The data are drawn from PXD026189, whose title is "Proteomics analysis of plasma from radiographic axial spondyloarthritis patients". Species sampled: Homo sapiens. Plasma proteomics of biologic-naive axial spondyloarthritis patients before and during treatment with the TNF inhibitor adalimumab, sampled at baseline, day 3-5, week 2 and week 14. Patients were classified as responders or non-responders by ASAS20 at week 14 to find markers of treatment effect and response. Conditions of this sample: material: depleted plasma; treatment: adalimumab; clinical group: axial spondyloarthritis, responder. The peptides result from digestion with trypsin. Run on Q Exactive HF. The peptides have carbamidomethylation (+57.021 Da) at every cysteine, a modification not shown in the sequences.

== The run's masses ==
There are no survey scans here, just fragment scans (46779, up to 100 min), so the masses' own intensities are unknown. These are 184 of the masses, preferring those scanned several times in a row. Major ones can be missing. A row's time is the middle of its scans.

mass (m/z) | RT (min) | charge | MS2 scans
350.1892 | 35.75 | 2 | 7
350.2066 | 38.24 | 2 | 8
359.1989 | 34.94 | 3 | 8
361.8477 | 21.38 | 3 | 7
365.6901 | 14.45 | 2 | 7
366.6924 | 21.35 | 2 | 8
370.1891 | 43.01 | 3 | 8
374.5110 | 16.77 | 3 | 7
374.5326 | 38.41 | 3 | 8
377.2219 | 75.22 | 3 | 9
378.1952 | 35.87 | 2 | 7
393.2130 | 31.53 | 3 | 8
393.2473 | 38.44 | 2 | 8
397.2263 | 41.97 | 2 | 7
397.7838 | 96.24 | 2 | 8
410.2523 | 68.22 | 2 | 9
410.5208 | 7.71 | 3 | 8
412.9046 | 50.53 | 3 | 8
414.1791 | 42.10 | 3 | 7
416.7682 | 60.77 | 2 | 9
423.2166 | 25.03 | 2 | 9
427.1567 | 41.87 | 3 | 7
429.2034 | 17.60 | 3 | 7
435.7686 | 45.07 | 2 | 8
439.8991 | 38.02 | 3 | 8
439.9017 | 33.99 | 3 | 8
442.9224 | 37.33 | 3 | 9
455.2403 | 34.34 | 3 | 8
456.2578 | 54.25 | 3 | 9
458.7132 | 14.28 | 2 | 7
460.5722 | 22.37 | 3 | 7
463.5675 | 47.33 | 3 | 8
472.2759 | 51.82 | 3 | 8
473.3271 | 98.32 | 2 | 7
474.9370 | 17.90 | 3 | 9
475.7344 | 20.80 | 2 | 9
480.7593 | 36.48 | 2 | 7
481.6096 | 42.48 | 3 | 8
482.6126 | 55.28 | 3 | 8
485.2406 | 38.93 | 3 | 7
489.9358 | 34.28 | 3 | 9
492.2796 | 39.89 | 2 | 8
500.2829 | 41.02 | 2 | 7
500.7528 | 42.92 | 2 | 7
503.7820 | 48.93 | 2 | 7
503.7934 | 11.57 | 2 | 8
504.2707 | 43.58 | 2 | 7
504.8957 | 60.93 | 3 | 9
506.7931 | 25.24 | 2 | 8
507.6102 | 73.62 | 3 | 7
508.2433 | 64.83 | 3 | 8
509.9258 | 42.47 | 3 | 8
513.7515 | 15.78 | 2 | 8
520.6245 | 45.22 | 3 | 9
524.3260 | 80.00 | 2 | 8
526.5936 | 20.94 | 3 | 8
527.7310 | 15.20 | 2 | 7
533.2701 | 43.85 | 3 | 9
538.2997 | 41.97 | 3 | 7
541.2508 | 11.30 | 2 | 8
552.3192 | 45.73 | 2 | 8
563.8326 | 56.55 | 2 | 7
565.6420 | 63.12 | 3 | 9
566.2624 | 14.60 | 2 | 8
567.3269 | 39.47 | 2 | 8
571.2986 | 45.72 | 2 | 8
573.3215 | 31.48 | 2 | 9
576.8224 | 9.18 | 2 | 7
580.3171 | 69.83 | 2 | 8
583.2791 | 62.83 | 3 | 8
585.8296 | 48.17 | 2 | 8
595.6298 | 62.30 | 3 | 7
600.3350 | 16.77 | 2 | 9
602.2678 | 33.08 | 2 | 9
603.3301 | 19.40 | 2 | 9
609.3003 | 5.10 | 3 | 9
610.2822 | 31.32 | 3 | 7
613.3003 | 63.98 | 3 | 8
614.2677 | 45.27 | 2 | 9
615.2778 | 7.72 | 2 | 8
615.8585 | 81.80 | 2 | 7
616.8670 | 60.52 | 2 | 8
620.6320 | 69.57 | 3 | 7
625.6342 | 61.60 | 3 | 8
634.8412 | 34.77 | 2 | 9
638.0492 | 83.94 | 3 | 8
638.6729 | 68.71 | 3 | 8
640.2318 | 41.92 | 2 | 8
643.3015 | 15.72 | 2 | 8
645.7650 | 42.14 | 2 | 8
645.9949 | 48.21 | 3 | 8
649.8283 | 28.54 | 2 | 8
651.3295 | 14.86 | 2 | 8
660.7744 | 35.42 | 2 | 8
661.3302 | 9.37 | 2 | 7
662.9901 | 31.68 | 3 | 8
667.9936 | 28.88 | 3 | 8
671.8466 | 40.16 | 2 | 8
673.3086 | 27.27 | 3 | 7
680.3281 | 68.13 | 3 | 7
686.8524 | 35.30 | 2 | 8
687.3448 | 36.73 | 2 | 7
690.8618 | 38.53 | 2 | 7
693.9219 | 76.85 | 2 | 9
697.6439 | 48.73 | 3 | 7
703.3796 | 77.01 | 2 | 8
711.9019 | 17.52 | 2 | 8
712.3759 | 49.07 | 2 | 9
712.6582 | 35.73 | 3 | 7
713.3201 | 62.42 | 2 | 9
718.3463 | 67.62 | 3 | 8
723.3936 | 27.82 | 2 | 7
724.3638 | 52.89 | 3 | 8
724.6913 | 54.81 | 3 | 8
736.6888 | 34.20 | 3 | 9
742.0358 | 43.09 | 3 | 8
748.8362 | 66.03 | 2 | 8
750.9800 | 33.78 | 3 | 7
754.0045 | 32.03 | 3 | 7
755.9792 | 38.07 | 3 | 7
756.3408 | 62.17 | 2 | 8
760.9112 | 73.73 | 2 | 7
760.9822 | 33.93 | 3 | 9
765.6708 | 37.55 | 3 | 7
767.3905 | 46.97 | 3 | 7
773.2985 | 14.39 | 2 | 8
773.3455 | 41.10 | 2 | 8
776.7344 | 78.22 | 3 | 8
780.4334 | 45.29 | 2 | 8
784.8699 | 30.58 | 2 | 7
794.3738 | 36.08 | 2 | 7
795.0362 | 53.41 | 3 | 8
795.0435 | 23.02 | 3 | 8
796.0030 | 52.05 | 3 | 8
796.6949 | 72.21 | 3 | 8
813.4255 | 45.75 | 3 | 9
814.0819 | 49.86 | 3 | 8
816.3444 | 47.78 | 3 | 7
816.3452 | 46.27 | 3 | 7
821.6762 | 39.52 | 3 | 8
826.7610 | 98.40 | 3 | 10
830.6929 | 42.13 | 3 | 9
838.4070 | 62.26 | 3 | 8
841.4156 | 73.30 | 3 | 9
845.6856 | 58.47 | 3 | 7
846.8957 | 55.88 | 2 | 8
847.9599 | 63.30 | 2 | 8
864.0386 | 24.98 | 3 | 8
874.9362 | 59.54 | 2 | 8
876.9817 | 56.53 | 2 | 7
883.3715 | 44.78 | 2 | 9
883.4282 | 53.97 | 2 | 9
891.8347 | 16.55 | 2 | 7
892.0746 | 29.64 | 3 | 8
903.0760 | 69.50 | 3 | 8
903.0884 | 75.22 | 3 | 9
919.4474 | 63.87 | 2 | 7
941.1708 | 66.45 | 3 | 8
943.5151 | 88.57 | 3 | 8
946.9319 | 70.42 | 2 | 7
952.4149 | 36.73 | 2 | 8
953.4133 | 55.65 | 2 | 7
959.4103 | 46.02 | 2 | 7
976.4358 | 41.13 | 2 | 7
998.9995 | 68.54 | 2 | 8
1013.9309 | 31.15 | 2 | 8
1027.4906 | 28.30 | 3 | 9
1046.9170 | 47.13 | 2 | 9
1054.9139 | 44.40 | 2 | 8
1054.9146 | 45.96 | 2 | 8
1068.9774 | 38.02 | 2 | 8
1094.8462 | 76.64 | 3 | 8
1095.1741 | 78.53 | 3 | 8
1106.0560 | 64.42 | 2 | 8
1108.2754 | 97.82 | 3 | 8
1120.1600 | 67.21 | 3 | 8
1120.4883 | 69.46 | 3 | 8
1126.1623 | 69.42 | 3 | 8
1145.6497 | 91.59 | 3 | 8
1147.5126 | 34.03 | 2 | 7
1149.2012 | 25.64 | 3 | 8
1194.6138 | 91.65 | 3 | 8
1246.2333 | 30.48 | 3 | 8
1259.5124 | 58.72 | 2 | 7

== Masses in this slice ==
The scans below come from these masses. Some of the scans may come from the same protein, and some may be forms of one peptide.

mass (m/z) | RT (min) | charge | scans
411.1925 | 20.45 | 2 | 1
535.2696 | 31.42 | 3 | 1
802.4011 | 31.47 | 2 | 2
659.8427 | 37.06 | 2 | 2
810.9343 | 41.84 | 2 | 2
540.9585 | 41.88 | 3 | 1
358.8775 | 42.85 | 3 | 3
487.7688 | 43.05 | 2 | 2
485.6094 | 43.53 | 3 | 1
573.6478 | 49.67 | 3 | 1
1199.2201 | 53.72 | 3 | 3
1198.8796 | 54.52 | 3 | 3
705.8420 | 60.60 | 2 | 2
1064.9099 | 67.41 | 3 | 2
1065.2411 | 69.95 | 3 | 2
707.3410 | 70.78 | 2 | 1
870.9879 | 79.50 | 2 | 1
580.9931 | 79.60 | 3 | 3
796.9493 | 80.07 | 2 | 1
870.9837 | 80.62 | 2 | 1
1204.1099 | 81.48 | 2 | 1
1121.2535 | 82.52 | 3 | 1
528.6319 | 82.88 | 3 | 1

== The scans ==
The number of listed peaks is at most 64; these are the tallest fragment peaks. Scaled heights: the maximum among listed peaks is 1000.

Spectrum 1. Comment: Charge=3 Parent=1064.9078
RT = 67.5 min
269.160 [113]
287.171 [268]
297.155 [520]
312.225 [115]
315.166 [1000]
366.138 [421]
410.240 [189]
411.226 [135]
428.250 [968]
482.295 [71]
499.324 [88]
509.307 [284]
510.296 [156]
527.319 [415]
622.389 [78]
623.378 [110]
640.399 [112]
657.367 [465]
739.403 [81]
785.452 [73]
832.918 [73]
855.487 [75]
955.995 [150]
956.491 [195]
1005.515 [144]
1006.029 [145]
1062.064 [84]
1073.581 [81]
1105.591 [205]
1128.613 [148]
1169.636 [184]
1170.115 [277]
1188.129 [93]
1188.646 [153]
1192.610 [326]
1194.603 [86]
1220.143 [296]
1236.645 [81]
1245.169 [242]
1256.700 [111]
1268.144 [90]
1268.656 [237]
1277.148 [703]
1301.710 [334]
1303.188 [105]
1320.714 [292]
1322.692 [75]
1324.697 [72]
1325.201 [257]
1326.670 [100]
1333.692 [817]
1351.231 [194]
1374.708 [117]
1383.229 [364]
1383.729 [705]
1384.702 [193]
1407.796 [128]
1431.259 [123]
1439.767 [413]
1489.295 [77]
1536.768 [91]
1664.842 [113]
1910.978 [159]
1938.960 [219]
Peptide: NTVLVLNTQSLVFVQTDKPM[Oxidation]YKPGQTVR (confident, 99%)
Fragment assignments: a3 (287.171), b3-H2O (297.155), int VLV (312.225), b3 (315.166), b4-H2O (410.240), b4-NH3 (411.226), b4 (428.250), a5 (499.324), b5-H2O (509.307), b5-NH3 (510.296), b5 (527.319), b6-H2O (622.389), b6-NH3 (623.378), b6 (640.399), y6 (657.367), y7 (785.452), y14^2 (832.918), b8 (855.487), y16^2 (955.995), y16^2 13C (956.491), y17^2 (1005.515), y18^2 (1062.064), y19-CH4SO^2 (1073.581), y19^2 (1105.591), y10-CH4SO (1128.613), y20^2 (1169.636), y21-CH4SO^2 (1188.129), y10 (1192.610), y21^2 (1220.143), y11-CH4SO (1256.700), y22-H2O^2 (1268.144), b22^2 (1268.656), y22^2 (1277.148), y11 (1320.714), y23-H2O^2 (1324.697), y23-NH3^2 (1325.201), y23^2 (1333.692), y24-CH4SO^2 (1351.231), y24-NH3^2 (1374.708), y24^2 (1383.229), y24^2 13C (1383.729), y25-NH3^2 (1431.259), y25^2 (1439.767), y26^2 (1489.295), y13 (1536.768), y14 (1664.842), y16 (1910.978)

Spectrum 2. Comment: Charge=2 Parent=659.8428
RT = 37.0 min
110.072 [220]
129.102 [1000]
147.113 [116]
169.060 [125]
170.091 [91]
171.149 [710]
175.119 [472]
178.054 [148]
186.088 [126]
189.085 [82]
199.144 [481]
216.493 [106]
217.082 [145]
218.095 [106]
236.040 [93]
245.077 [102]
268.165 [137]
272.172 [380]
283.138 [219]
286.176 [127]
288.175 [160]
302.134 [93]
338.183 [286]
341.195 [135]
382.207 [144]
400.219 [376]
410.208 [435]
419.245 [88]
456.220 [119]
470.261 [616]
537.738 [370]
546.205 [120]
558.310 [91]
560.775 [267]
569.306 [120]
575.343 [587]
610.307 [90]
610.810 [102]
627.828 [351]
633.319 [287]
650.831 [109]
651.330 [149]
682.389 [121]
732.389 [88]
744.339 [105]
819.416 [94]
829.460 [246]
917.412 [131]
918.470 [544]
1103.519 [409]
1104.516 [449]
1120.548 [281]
Peptide: VVSVDEN[Deamidated]FRPR (confident, 99%)
Fragment assignments: a2 (171.149), y1 (175.119), b2 (199.144), int DE-CO (217.082), int DE (245.077), b3-H2O (268.165), y2 (272.172), b3 (286.176), int SVD (302.134), y6^2 (410.208), y4-NH3 (558.310), y9^2 (560.775), y4 (575.343), y10^2 (610.307), y10^2 13C (610.810), p-H2O^2 (650.831), p-NH3^2 (651.330), b7 (744.339), y6 (819.416), y7-NH3 (917.412), y9-NH3 (1103.519), y9-NH3 13C (1104.516), y9 (1120.548)

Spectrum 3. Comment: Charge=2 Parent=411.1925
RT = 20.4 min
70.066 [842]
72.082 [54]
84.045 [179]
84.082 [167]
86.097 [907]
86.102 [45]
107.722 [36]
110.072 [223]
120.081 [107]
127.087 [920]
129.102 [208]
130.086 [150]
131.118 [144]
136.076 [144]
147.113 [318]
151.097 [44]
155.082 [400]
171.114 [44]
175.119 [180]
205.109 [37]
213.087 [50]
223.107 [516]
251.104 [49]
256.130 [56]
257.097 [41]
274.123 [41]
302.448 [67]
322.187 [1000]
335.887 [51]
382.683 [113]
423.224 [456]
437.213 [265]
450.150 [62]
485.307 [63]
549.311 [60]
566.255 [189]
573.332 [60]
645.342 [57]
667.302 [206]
Peptide: GPTQ[Deamidated]DFR (confident, 99%)
Fragment assignments: P immonium (70.066), F immonium (120.081), a2 (127.087), b2 (155.082), y1 (175.119), b3 (256.130), y2 (322.187), y6^2 (382.683), y3 (437.213), y4 (566.255), y5 (667.302)

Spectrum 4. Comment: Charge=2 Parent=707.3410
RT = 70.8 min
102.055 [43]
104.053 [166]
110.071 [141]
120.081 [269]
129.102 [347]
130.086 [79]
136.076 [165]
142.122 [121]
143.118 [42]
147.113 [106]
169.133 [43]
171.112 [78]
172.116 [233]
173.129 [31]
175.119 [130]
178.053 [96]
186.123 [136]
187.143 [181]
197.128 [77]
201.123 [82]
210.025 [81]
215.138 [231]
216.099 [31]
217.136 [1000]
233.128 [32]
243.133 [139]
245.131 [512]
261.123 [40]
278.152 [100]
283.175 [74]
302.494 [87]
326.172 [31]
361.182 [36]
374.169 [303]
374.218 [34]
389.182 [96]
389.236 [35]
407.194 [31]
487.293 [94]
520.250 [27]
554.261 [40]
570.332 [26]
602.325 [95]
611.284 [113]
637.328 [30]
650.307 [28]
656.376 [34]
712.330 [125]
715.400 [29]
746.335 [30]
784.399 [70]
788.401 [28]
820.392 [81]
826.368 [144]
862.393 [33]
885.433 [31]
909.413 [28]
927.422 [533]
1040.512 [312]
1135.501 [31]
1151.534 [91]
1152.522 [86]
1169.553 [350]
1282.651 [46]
Peptide: MLQ[Deamidated]ITNTGFEMK (confident, 99%)
Fragment assignments: E immonium (102.055), M immonium (104.053), F immonium (120.081), y1-H2O (129.102), y1-NH3 (130.086), y1 (147.113), int IT-CO (187.143), int IT-H2O (197.128), int IT (215.138), int TN (216.099), a2 (217.136), int LQ[Deamidated] (243.133), b2 (245.131), y2-NH3 (261.123), y2 (278.152), b3 (374.169), y3-H2O (389.182), y3 (407.194), y4 (554.261), y5 (611.284), y6 (712.330), y7 (826.368), y8-H2O (909.413), y8 (927.422), y9 (1040.512), y10-H2O (1151.534), y10-NH3 (1152.522), y10 (1169.553)

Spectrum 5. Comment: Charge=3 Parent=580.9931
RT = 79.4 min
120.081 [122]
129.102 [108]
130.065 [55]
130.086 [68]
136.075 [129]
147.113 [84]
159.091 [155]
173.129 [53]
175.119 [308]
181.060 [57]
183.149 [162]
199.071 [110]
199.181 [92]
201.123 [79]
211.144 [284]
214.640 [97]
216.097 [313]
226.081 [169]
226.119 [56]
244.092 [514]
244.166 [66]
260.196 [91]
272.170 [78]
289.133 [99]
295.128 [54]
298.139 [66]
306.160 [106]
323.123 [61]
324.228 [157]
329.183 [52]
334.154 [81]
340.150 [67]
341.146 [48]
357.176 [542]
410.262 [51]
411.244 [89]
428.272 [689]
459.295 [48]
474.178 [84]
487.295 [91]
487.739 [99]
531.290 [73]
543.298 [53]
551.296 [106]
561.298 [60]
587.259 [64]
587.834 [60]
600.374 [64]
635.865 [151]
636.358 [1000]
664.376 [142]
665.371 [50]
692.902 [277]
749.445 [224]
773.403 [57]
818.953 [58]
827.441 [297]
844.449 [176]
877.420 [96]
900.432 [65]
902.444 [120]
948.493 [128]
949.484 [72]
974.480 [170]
Peptide: NELIPLIYLEN[Deamidated]PRR (confident, 99%)
Fragment assignments: Y immonium (136.075), y1 (175.119), int IP-CO (183.149), int IP (211.144), y3^2 (214.640), a2 (216.097), b2-H2O (226.081), b2 (244.092), int LIP (324.228), a3 (329.183), b3-NH3 (340.150), b3 (357.176), y3-H2O (410.262), y3-NH3 (411.244), y3 (428.272), int PLIY (487.295), y8^2 (531.290), y4 (543.298), y9^2 (587.834), int PLIYL (600.374), y10^2 (636.358), y11^2 (692.902), y12^2 (749.445), y7 (948.493)

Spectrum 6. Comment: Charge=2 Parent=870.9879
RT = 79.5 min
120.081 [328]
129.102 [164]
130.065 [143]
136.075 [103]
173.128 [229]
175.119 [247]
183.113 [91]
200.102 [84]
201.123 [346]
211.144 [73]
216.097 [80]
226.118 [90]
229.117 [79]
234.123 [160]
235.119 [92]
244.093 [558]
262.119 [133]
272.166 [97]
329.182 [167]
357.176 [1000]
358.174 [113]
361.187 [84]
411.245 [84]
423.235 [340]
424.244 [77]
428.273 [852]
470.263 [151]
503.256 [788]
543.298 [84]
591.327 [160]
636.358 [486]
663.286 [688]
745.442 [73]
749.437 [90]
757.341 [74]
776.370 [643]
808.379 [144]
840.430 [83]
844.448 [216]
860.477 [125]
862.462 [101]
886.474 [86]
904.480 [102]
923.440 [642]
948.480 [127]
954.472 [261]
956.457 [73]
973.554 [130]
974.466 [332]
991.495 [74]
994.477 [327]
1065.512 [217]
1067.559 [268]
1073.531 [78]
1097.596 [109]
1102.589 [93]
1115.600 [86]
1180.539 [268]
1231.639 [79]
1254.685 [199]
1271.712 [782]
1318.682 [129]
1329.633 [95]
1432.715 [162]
The same neutral mass as scan 5, at another charge and at about the same time. Shared peaks include that scan's b2, b3, y1, y3, y4, y7, y10^2 and y12^2.
Peptide: NELIPLIYLEN[Deamidated]PRR (confident, 98%)
Fragment assignments: Y immonium (136.075), y1 (175.119), a2 (216.097), b2 (244.093), a3 (329.182), b3 (357.176), y3-NH3 (411.245), y3 (428.273), b4 (470.263), y4 (543.298), y10^2 (636.358), y12^2 (749.437), p-NH3^2 (862.462), y7 (948.480), y10-NH3 (1254.685), y10 (1271.712)

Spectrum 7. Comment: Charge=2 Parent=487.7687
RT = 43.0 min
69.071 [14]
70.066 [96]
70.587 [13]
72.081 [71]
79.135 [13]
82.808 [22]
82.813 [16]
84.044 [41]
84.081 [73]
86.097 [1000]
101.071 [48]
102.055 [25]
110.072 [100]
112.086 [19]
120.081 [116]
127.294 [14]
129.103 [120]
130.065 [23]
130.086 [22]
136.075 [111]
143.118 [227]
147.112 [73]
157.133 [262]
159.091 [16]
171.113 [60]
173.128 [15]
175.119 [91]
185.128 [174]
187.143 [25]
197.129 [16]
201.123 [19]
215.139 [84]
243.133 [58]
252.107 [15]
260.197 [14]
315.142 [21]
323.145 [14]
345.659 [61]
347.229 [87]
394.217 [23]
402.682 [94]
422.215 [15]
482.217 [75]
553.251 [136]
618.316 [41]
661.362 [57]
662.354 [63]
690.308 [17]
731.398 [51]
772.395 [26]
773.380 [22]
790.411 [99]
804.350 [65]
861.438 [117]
Peptide: IAQWQ[Deamidated]SLK (likely, 65%); alternatively IAQ[Deamidated]WQSLK (unlikely, 30%)
Positional isomers that this scan does not fully resolve.
Fragment assignments, assuming the first: Q-NH3 immonium (84.044), K-NH3 immonium (84.081), L/I immonium (86.097), Q immonium (101.071), y1-H2O (129.103), y1-NH3 (130.086), y1 (147.112), a2 (157.133), W immonium (159.091), int SL-CO (173.128), b2 (185.128), int SL (201.123), y2 (260.197), y3 (347.229), y7-H2O^2 (422.215), y5 (662.354), y6-H2O (772.395), y6-NH3 (773.380), y6 (790.411), y7 (861.438)

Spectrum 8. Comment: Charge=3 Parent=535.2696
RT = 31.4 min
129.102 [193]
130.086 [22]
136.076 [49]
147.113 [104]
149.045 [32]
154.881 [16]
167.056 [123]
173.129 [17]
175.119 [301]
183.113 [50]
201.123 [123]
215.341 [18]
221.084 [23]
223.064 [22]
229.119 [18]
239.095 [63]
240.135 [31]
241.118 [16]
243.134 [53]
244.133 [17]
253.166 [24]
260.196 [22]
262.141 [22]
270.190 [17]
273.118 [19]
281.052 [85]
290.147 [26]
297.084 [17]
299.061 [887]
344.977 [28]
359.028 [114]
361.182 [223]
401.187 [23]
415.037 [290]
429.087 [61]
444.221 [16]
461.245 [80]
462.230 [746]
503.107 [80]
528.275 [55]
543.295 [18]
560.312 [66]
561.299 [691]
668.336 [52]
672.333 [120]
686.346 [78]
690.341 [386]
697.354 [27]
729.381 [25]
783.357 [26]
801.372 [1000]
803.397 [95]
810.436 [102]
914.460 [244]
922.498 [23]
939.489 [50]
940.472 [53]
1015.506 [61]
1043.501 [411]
Peptide: IREEGTDLEVTAN[Deamidated]R (confident, 99%)
Fragment assignments: int VT-CO (173.129), y1 (175.119), int VT-H2O (183.113), int VT (201.123), int DL (229.119), int LE (243.134), b2-NH3 (253.166), b2 (270.190), y2-NH3 (273.118), y2 (290.147), y3 (361.182), b7^2 (401.187), y4-H2O (444.221), y4 (462.230), b4 (528.275), y5 (561.299), b6-H2O (668.336), y6-H2O (672.333), b6 (686.346), y6 (690.341), b7-H2O (783.357), b7 (801.372), b8 (914.460), a9 (1015.506), b9 (1043.501)

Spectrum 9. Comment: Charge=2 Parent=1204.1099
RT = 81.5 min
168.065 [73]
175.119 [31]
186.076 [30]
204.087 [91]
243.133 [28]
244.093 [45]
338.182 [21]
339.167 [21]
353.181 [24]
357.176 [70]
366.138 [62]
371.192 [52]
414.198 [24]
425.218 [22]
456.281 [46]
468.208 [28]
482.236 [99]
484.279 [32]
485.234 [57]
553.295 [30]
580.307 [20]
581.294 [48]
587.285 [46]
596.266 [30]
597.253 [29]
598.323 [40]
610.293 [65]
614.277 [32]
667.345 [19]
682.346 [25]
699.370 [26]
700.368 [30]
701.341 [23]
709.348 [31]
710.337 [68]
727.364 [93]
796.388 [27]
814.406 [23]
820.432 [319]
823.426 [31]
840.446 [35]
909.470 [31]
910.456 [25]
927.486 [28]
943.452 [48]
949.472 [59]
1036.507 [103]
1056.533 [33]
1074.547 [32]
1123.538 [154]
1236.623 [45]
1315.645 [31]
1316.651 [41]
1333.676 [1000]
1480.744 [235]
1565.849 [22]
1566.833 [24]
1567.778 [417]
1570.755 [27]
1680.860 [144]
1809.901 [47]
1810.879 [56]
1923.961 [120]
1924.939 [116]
Peptide: LEAGINQ[Deamidated]LSFPLSSEPIQGSYR (confident, 99%)
Fragment assignments: y1 (175.119), b2 (243.133), int NQ[Deamidated] (244.093), y2 (338.182), b4-H2O (353.181), int INQ[Deamidated] (357.176), b4 (371.192), int GINQ[Deamidated] (414.198), y3 (425.218), a5 (456.281), y4 (482.236), b5 (484.279), b6-H2O (580.307), b6-NH3 (581.294), b6 (598.323), y5 (610.293), y12^2 (667.345), a7 (699.370), b7-H2O (709.348), b7-NH3 (710.337), b7 (727.364), y7 (820.432), b8-NH3 (823.426), b8 (840.446), b9-H2O (909.470), b9-NH3 (910.456), b9 (927.486), y8 (949.472), y9 (1036.507), b10-H2O (1056.533), b10 (1074.547), y10 (1123.538), y11 (1236.623), y12-NH3 (1316.651), y12 (1333.676), y13 (1480.744), y14 (1567.778), b15-NH3 (1570.755), y15 (1680.860), y16 (1809.901), y17 (1923.961)

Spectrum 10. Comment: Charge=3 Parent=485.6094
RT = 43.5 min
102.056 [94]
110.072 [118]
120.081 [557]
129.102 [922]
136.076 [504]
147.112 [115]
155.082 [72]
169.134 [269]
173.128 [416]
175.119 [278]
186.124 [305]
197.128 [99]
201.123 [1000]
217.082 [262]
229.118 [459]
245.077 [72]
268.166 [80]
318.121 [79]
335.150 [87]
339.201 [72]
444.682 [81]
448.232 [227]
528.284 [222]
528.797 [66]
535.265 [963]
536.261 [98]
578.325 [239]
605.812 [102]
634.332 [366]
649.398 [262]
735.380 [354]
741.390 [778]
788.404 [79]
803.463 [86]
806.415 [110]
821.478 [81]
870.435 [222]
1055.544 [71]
Peptide: GKPVPGLATVSLCR (confident, 99%)
Fragment assignments: y1 (175.119), b2 (186.124), int PGL (268.166), y2-NH3 (318.121), y2 (335.150), int PGLA (339.201), y3 (448.232), y10-H2O^2 (528.284), y4 (535.265), y5 (634.332), b7 (649.398), y6 (735.380), y7-H2O (788.404), b9-H2O (803.463), y7 (806.415), b9 (821.478)

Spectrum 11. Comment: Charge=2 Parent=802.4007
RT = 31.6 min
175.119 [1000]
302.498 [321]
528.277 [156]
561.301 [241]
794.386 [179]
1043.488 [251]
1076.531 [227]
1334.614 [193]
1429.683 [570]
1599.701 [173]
Same neutral mass as scan 8, at another charge and at about the same time. Shared peaks include scan 8's b4, b9, y1 and y5.
Peptide: IREEGTDLEVTAN[Deamidated]R (probable, 90%)
Fragment assignments: y1 (175.119), b4 (528.277), y5 (561.301), b9 (1043.488), y10 (1076.531), y12 (1334.614), b13 (1429.683)

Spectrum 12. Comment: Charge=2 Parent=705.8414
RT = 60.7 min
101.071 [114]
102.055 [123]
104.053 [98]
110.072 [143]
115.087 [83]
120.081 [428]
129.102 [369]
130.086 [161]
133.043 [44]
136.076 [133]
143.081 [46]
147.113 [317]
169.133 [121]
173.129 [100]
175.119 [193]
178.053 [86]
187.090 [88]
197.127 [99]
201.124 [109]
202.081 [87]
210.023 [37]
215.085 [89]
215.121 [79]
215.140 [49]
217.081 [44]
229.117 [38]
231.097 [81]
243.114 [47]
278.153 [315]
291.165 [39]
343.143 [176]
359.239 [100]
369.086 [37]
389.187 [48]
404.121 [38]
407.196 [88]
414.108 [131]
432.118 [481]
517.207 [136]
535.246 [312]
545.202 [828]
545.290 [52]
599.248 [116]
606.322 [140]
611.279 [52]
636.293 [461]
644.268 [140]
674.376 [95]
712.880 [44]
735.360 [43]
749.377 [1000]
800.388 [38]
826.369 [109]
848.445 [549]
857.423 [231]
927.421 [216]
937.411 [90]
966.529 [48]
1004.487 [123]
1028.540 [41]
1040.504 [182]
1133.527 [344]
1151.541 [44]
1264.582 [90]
Peptide: no peptide assigned

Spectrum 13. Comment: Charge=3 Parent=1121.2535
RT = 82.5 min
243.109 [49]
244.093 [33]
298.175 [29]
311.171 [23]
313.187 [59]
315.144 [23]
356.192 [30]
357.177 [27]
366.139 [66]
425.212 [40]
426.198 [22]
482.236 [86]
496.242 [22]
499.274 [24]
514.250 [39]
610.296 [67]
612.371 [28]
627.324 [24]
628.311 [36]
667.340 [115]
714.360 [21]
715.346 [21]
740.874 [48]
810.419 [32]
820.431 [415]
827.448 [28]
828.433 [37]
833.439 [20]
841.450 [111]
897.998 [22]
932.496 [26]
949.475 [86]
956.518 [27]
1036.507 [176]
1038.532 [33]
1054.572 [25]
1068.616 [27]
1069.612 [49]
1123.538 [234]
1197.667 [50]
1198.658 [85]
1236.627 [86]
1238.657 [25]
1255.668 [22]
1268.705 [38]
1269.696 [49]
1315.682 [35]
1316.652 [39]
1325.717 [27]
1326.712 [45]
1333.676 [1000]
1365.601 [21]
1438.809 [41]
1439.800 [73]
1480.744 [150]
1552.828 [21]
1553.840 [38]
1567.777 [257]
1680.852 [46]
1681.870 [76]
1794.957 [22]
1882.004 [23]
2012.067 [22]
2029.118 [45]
Relative to scan 9, the neutral mass is about 954.53 Da heavier. The peaks in common include scan 9's y9, y10, y11, y12, y12^2, y13, y14 and y15. Shifted by that mass: that scan's b7 to 1681.870 (b15 here), b8 to 1794.957 (b16 here), b9 to 1882.004 (b17 here).
Peptide: IAQWQ[Deamidated]SLKLEAGINQLSFPLSSEPIQGSYR (likely, 80%); alternatively IAQWQSLKLEAGIN[Deamidated]QLSFPLSSEPIQGSYR (unlikely, 10%)
Positional isomers that this scan does not fully resolve.
Fragment assignments, assuming the first: int NQ (243.109), int PLS (298.175), b3 (313.187), int QW (315.144), int INQ (356.192), y3 (425.212), y4 (482.236), b4 (499.274), int PLSSE (514.250), y5 (610.296), b5 (628.311), y12^2 (667.340), b6 (715.346), y13^2 (740.874), b7-H2O (810.419), y7 (820.431), b7 (828.433), b15^2 (841.450), b16^2 (897.998), b17-H2O^2 (932.496), y8 (949.475), b8 (956.518), y9 (1036.507), y19-NH3^2 (1038.532), b19-H2O^2 (1054.572), b9 (1069.612), y10 (1123.538), b10 (1198.658), y11 (1236.627), b11 (1269.696), y12-H2O (1315.682), y12-NH3 (1316.652), b12 (1326.712), y12 (1333.676), b13 (1439.800), y13 (1480.744), b14 (1553.840), y14 (1567.777), y15 (1680.852), b15 (1681.870), b16 (1794.957), b17 (1882.004), b18-NH3 (2012.067)

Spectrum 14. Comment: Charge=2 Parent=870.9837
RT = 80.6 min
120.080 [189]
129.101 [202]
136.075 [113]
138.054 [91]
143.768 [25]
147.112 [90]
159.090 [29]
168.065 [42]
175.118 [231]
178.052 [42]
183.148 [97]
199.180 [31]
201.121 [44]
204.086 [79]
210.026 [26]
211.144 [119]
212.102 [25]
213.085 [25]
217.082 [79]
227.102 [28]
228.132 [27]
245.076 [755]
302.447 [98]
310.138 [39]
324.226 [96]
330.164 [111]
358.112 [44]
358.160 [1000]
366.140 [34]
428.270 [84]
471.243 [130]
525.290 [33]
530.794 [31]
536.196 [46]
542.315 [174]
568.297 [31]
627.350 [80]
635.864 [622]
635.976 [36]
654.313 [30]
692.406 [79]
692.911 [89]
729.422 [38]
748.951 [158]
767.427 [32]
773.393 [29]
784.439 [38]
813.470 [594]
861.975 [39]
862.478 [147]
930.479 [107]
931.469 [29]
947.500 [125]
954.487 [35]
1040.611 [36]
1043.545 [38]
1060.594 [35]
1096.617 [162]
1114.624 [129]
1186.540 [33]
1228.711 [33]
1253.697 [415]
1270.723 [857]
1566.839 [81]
Peptide: N[Deamidated]ELIPLIYLENPRR (confident, 99%)
Fragment assignments: Y immonium (136.075), y1 (175.118), int IP-CO (183.148), int IP (211.144), int NP (212.102), a2 (217.082), b2 (245.076), int LIP (324.226), a3 (330.164), b3 (358.160), y3 (428.270), b4 (471.243), y4-NH3 (525.290), y8^2 (530.794), y4 (542.315), b5 (568.297), y10-NH3^2 (627.350), y10^2 (635.864), y11^2 (692.406), y11^2 13C (692.911), y12^2 (748.951), y6 (784.439), y13^2 (813.470), p-H2O^2 (861.975), y7-NH3 (930.479), y7 (947.500), y8 (1060.594), y10-NH3 (1253.697), y10 (1270.723), b13 (1566.839)

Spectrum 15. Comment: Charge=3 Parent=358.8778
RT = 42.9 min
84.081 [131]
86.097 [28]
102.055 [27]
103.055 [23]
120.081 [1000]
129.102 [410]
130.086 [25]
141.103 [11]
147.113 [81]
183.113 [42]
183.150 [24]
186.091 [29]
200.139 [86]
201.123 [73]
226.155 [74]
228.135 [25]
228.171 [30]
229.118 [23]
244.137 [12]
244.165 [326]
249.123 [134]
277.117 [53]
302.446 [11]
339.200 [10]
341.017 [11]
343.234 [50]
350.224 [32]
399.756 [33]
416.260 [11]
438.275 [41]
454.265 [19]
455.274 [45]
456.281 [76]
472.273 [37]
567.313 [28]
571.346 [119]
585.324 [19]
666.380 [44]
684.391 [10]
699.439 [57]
Peptide: FEVKVQ[Deamidated]VPK (confident, 99%)
Fragment assignments: K-NH3 immonium (84.081), E immonium (102.055), F immonium (120.081), y1-H2O (129.102), y1-NH3 (130.086), y1 (147.113), int EV-CO (201.123), y2-H2O (226.155), int VK (228.171), int EV (229.118), y2 (244.165), a2 (249.123), b2 (277.117), y3 (343.234), y6^2 (350.224), y7^2 (399.756), y4-H2O (454.265), y8-H2O^2 (455.274), int EVKV (456.281), y4 (472.273), y5 (571.346), y6 (699.439)

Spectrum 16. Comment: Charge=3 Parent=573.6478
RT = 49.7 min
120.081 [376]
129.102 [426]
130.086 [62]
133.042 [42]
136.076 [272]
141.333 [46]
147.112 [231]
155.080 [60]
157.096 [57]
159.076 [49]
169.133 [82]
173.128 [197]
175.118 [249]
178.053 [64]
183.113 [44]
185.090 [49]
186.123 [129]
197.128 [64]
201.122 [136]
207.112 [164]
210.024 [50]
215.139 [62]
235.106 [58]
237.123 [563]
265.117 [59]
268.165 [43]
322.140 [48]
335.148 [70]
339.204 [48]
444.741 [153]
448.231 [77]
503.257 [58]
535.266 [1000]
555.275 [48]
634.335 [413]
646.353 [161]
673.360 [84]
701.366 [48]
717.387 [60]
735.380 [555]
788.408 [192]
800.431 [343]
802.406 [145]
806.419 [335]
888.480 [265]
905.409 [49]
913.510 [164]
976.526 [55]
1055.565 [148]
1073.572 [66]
Against scan 10, the neutral mass is about 264.12 Da heavier. Shared peaks include that scan's y1, y2, y3, y4, y5, y6 and y7. Moved by the same mass: scan 10's b7 to 913.510 (b9 here).
Peptide: TYGKPVPGLATVSLCR (confident, 99%)
Fragment assignments: C(cam) immonium (133.042), Y immonium (136.076), int PG (155.080), int PV-CO (169.133), int TV-CO (173.128), y1 (175.118), int TV-H2O (183.113), int GK (186.123), int PV (197.128), int TV (201.122), a2 (237.123), b2 (265.117), int PGL (268.165), b3 (322.140), y2 (335.148), int PGLA (339.204), y3 (448.231), y4 (535.266), y5 (634.335), b6 (646.353), y6 (735.380), y7-H2O (788.408), b8 (800.431), y7 (806.419), b9 (913.510), y9 (976.526), y10-H2O (1055.565), y10 (1073.572)

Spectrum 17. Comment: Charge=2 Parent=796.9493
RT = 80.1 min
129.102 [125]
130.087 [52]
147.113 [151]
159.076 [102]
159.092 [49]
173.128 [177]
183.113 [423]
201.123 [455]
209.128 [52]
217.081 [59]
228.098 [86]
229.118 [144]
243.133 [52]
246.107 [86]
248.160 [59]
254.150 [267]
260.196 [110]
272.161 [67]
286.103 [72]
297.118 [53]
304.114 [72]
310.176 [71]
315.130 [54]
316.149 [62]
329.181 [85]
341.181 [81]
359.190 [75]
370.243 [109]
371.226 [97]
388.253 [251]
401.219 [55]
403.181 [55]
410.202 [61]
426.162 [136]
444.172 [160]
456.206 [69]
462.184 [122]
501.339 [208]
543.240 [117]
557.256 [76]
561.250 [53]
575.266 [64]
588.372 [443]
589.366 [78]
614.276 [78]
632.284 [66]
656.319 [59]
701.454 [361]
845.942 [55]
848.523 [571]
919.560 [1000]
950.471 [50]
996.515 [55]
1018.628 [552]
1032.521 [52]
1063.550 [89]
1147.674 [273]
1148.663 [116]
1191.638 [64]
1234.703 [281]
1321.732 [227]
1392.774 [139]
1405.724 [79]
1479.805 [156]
Peptide: ISASSEVAFLSIQIK (confident, 99%)
Fragment assignments: y1-H2O (129.102), y1-NH3 (130.087), y1 (147.113), int SA (159.076), a2 (173.128), b2-H2O (183.113), b2 (201.123), int SE (217.081), int SAS-H2O (228.098), int EV (229.118), int SAS (246.107), b3-H2O (254.150), y2 (260.196), b3 (272.161), int SSE-H2O (286.103), int SSE (304.114), int SEV (316.149), int SIQ (329.181), b4-H2O (341.181), b4 (359.190), y3-H2O (370.243), y3-NH3 (371.226), y3 (388.253), int SSEV (403.181), y4 (501.339), b6-H2O (557.256), b6 (575.266), y5 (588.372), b7-H2O (656.319), y6 (701.454), y7 (848.523), y8 (919.560), y9 (1018.628), y10 (1147.674), y11 (1234.703), y12 (1321.732), y13 (1392.774), y14 (1479.805)

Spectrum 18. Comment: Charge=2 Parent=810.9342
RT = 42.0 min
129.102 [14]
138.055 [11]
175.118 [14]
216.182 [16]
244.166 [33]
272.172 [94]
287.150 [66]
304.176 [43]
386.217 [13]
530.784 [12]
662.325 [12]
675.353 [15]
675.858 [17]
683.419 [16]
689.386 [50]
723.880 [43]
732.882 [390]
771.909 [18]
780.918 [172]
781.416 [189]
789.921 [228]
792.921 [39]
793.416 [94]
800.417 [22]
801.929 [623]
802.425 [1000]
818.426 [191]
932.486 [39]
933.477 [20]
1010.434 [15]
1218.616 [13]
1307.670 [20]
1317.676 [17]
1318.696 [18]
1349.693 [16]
Peptide: FRVVSVDENFRPR (confident, 99%)
Fragment assignments: y1 (175.118), y2 (272.172), b2-NH3 (287.150), b2 (304.176), b3-NH3 (386.217), b11^2 (675.353), b11^2 13C (675.858), y5 (689.386), b12^2 (723.880), y6-H2O (800.417), p-H2O^2 (801.929), p-NH3^2 (802.425), y6 (818.426), b8 (932.486), y10 (1218.616), y11 (1317.676), b11 (1349.693)

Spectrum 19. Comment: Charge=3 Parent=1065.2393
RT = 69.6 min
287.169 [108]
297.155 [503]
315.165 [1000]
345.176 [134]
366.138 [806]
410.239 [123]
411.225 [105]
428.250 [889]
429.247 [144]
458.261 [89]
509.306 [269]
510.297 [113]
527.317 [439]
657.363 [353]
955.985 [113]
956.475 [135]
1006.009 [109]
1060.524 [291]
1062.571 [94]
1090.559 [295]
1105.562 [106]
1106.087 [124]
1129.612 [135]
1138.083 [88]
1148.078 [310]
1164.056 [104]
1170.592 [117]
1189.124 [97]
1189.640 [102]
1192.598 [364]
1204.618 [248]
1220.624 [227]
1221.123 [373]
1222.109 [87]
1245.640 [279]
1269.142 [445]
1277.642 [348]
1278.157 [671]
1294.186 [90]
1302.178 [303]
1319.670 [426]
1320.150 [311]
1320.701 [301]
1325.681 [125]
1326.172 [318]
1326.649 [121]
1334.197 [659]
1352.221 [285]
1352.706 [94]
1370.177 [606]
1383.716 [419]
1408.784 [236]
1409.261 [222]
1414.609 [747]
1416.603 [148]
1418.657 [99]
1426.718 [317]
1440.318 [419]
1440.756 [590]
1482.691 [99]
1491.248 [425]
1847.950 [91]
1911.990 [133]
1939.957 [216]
Compared with scan 1, this peptide measures about 0.99 Da heavier. Recurring here: scan 1's b3, b4, b5, y6, y10 and y11. Moved by the same mass, divided by the ion's charge: scan 1's y16 to 1911.990, y16^2 to 956.475, y17^2 to 1006.009, y18^2 to 1062.571, y19^2 to 1106.087.
Peptide: NTVLVLNTQSLVFVQ[Deamidated]TDKPM[Oxidation]YKPGQTVR (likely, 75%)
Fragment assignments: a3 (287.169), b3-H2O (297.155), b3 (315.165), int TDK (345.176), b4-H2O (410.239), b4-NH3 (411.225), b4 (428.250), b5-H2O (509.306), b5-NH3 (510.297), b5 (527.317), y6 (657.363), y16^2 (956.475), y17^2 (1006.009), y18^2 (1062.571), y19^2 (1106.087), y10 (1192.598), y21^2 (1220.624), y21^2 13C (1221.123), y22-CH4SO^2 (1245.640), y22-NH3^2 (1269.142), y22^2 (1277.642), y11 (1320.701), y23-NH3^2 (1325.681), y23-NH3^2 13C (1326.172), y23^2 (1334.197), y24^2 (1383.716), y16-CH4SO (1847.950), y16 (1911.990)

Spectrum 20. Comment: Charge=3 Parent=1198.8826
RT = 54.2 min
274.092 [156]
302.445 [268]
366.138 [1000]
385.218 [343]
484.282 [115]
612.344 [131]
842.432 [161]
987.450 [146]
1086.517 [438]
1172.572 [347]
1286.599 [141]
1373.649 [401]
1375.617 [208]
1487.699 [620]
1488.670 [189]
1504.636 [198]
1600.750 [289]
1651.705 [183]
Peptide: VLNCDKQEVCEEFSQQLNSNGCITQ[Deamidated]QVHTK (likely, 70%); alternatively VLNCDKQEVCEEFSQQLNSNGCITQQ[Deamidated]VHTK (unlikely, 15%)
Positional isomers that this scan does not fully resolve.
Fragment assignments, assuming the first: y3 (385.218), y4 (484.282), y5 (612.344), y7 (842.432), b8 (987.450), b9 (1086.517), y10 (1172.572), y11 (1286.599), y12 (1373.649), b11 (1375.617), y13 (1487.699), y25-NH3^2 (1488.670), b12 (1504.636), y14 (1600.750), b13 (1651.705)

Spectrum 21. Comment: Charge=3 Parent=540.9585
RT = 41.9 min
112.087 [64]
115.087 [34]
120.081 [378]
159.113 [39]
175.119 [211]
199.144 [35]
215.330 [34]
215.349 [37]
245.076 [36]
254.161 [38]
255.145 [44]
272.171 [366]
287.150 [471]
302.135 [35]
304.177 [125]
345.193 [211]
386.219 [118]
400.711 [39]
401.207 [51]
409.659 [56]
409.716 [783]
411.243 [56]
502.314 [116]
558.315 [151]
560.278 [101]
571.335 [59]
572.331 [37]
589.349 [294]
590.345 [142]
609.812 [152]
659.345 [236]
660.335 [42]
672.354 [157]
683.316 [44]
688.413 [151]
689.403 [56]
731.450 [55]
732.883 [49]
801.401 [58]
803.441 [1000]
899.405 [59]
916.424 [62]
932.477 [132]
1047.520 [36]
Same neutral mass as scan 18, at another charge and at about the same time. Recurring here: scan 18's b2, b8, y1 and y2.
Peptide: FRVVSVDENFRPR (confident, 99%)
Fragment assignments: R-NH3 immonium (112.087), F immonium (120.081), y1 (175.119), int VV (199.144), int DE (245.076), y2-H2O (254.161), y2-NH3 (255.145), y2 (272.171), b2-NH3 (287.150), int SVD (302.135), b2 (304.177), y5^2 (345.193), b3-NH3 (386.219), y6-H2O^2 (400.711), y6-NH3^2 (401.207), y6^2 (409.716), y3-NH3 (411.243), b4 (502.314), y4-NH3 (558.315), y9^2 (560.278), b5-H2O (571.335), b5 (589.349), y10^2 (609.812), y11^2 (659.345), y5-NH3 (672.354), b6 (688.413), y6-NH3 (801.401), b7 (803.441), y7-NH3 (916.424), b8 (932.477)

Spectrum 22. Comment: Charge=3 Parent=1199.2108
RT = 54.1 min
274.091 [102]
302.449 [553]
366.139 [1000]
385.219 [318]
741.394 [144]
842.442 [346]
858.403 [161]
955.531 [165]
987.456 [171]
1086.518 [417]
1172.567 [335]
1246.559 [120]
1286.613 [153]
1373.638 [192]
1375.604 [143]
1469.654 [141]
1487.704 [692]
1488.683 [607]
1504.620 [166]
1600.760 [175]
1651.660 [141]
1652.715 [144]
Peptide: VLNCDKQEVCEEFSQQLNSNGCITQ[Deamidated]QVHTK at M+1 (possible, 45%); alternatively VLNCDKQEVCEEFSQ[Deamidated]QLNSNGCITQ[Deamidated]QVHTK (unlikely, 10%); alternatively VLNCDKQEVCEEFSQ[Deamidated]QLNSNGCITQQ[Deamidated]VHTK (unlikely, 10%); alternatively VLNCDKQEVCEEFSQQ[Deamidated]LNSNGCITQ[Deamidated]QVHTK (unlikely, 5%)
Fragment assignments, assuming the first: y3 (385.219), y6 (741.394), y7 (842.442), b7 (858.403), y8 (955.531), b8 (987.456), b9 (1086.518), y10 (1172.567), b10 (1246.559), y11 (1286.613), y12 (1373.638), b11 (1375.604), y13-H2O (1469.654), y13 (1487.704), y25-NH3^2 (1488.683), b12 (1504.620), y14 (1600.760)

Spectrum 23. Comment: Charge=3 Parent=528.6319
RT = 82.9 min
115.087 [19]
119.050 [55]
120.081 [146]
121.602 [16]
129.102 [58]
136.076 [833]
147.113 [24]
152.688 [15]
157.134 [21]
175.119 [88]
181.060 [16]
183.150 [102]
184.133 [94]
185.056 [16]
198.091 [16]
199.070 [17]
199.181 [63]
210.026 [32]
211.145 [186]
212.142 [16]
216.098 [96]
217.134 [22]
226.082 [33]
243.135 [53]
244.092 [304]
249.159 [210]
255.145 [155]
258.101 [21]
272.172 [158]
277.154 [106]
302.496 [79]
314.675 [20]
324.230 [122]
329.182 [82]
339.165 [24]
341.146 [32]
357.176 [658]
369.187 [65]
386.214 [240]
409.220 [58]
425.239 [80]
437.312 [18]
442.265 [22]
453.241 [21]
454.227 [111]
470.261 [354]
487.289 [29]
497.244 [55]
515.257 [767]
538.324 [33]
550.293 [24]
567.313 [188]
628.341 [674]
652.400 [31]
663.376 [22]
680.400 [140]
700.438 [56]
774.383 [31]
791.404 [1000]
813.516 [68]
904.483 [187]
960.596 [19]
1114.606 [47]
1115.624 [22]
Compared with scan 5, the neutral mass is about 157.08 Da lighter. The peaks in common include scan 5's b2, b3 and y1. Shifted by that mass: that scan's y4 to 386.214 (y3 here), y7 to 791.404 (y6 here).
Peptide: NELIPLIYLENPR (confident, 99%)
Fragment assignments: Y immonium (136.076), y1 (175.119), int IP-CO (183.150), int IP (211.145), a2 (216.098), b2-H2O (226.082), int EL (243.135), b2 (244.092), int IY-CO (249.159), y2-NH3 (255.145), y2 (272.172), int IY (277.154), y5^2 (314.675), int LIP (324.230), a3 (329.182), b3-H2O (339.165), int ENP (341.146), b3 (357.176), y3-NH3 (369.187), y3 (386.214), int LIPL (437.312), a4 (442.265), int LENP (454.227), b4 (470.261), int PLIY (487.289), y4-H2O (497.244), y4 (515.257), b5 (567.313), y5 (628.341), a6 (652.400), b6-NH3 (663.376), b6 (680.400), y6-NH3 (774.383), y6 (791.404), y7 (904.483)

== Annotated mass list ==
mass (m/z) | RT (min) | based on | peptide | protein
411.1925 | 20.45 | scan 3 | GPTQ[Deamidated]DFR | PZP
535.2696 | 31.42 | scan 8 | IREEGTDLEVTAN[Deamidated]R | PZP
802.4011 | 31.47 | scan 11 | IREEGTDLEVTAN[Deamidated]R | PZP
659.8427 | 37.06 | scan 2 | VVSVDEN[Deamidated]FRPR | PZP
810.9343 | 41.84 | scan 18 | FRVVSVDENFRPR | PZP
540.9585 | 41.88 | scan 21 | FRVVSVDENFRPR | PZP
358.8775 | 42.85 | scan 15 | FEVKVQ[Deamidated]VPK | PZP
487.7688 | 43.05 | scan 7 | IAQWQ[Deamidated]SLK (site uncertain) | PZP
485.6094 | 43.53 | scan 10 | GKPVPGLATVSLCR | PZP
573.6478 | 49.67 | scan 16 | TYGKPVPGLATVSLCR | PZP
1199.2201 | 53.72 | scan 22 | VLNCDKQEVCEEFSQQLNSNGCITQ[Deamidated]QVHTK at M+1 (only a guess) | PZP, if the peptide is right
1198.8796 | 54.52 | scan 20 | VLNCDKQEVCEEFSQQLNSNGCITQ[Deamidated]QVHTK (site uncertain) | PZP
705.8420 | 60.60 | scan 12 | unknown | -
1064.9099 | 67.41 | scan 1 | NTVLVLNTQSLVFVQTDKPM[Oxidation]YKPGQTVR | PZP
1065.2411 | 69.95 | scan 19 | NTVLVLNTQSLVFVQ[Deamidated]TDKPM[Oxidation]YKPGQTVR (uncertain) | PZP, if the peptide is right
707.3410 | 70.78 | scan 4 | MLQ[Deamidated]ITNTGFEMK | PZP
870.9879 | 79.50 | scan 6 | NELIPLIYLEN[Deamidated]PRR | PZP
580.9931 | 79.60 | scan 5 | NELIPLIYLEN[Deamidated]PRR | PZP
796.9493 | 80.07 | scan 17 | ISASSEVAFLSIQIK | PZP
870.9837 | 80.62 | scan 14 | N[Deamidated]ELIPLIYLENPRR | PZP
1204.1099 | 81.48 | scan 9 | LEAGINQ[Deamidated]LSFPLSSEPIQGSYR | PZP
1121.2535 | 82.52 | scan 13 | IAQWQ[Deamidated]SLKLEAGINQLSFPLSSEPIQGSYR (site uncertain) | PZP
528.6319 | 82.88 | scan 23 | NELIPLIYLENPR | PZP

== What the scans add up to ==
- Scans 1, 2, 3, 4, 5, 6, 7, 8, 9, 10, 11, 13, 14, 15, 16, 17, 18, 20, 21 and 23: 16 peptides of Pregnancy zone protein (PZP, P20742). These scans cover residues 93-114, 117-171, 174-203, 228-236, 254-269, 274-315 and 322-335 of its 1482 residues. Scans 19 and 22 may belong here too.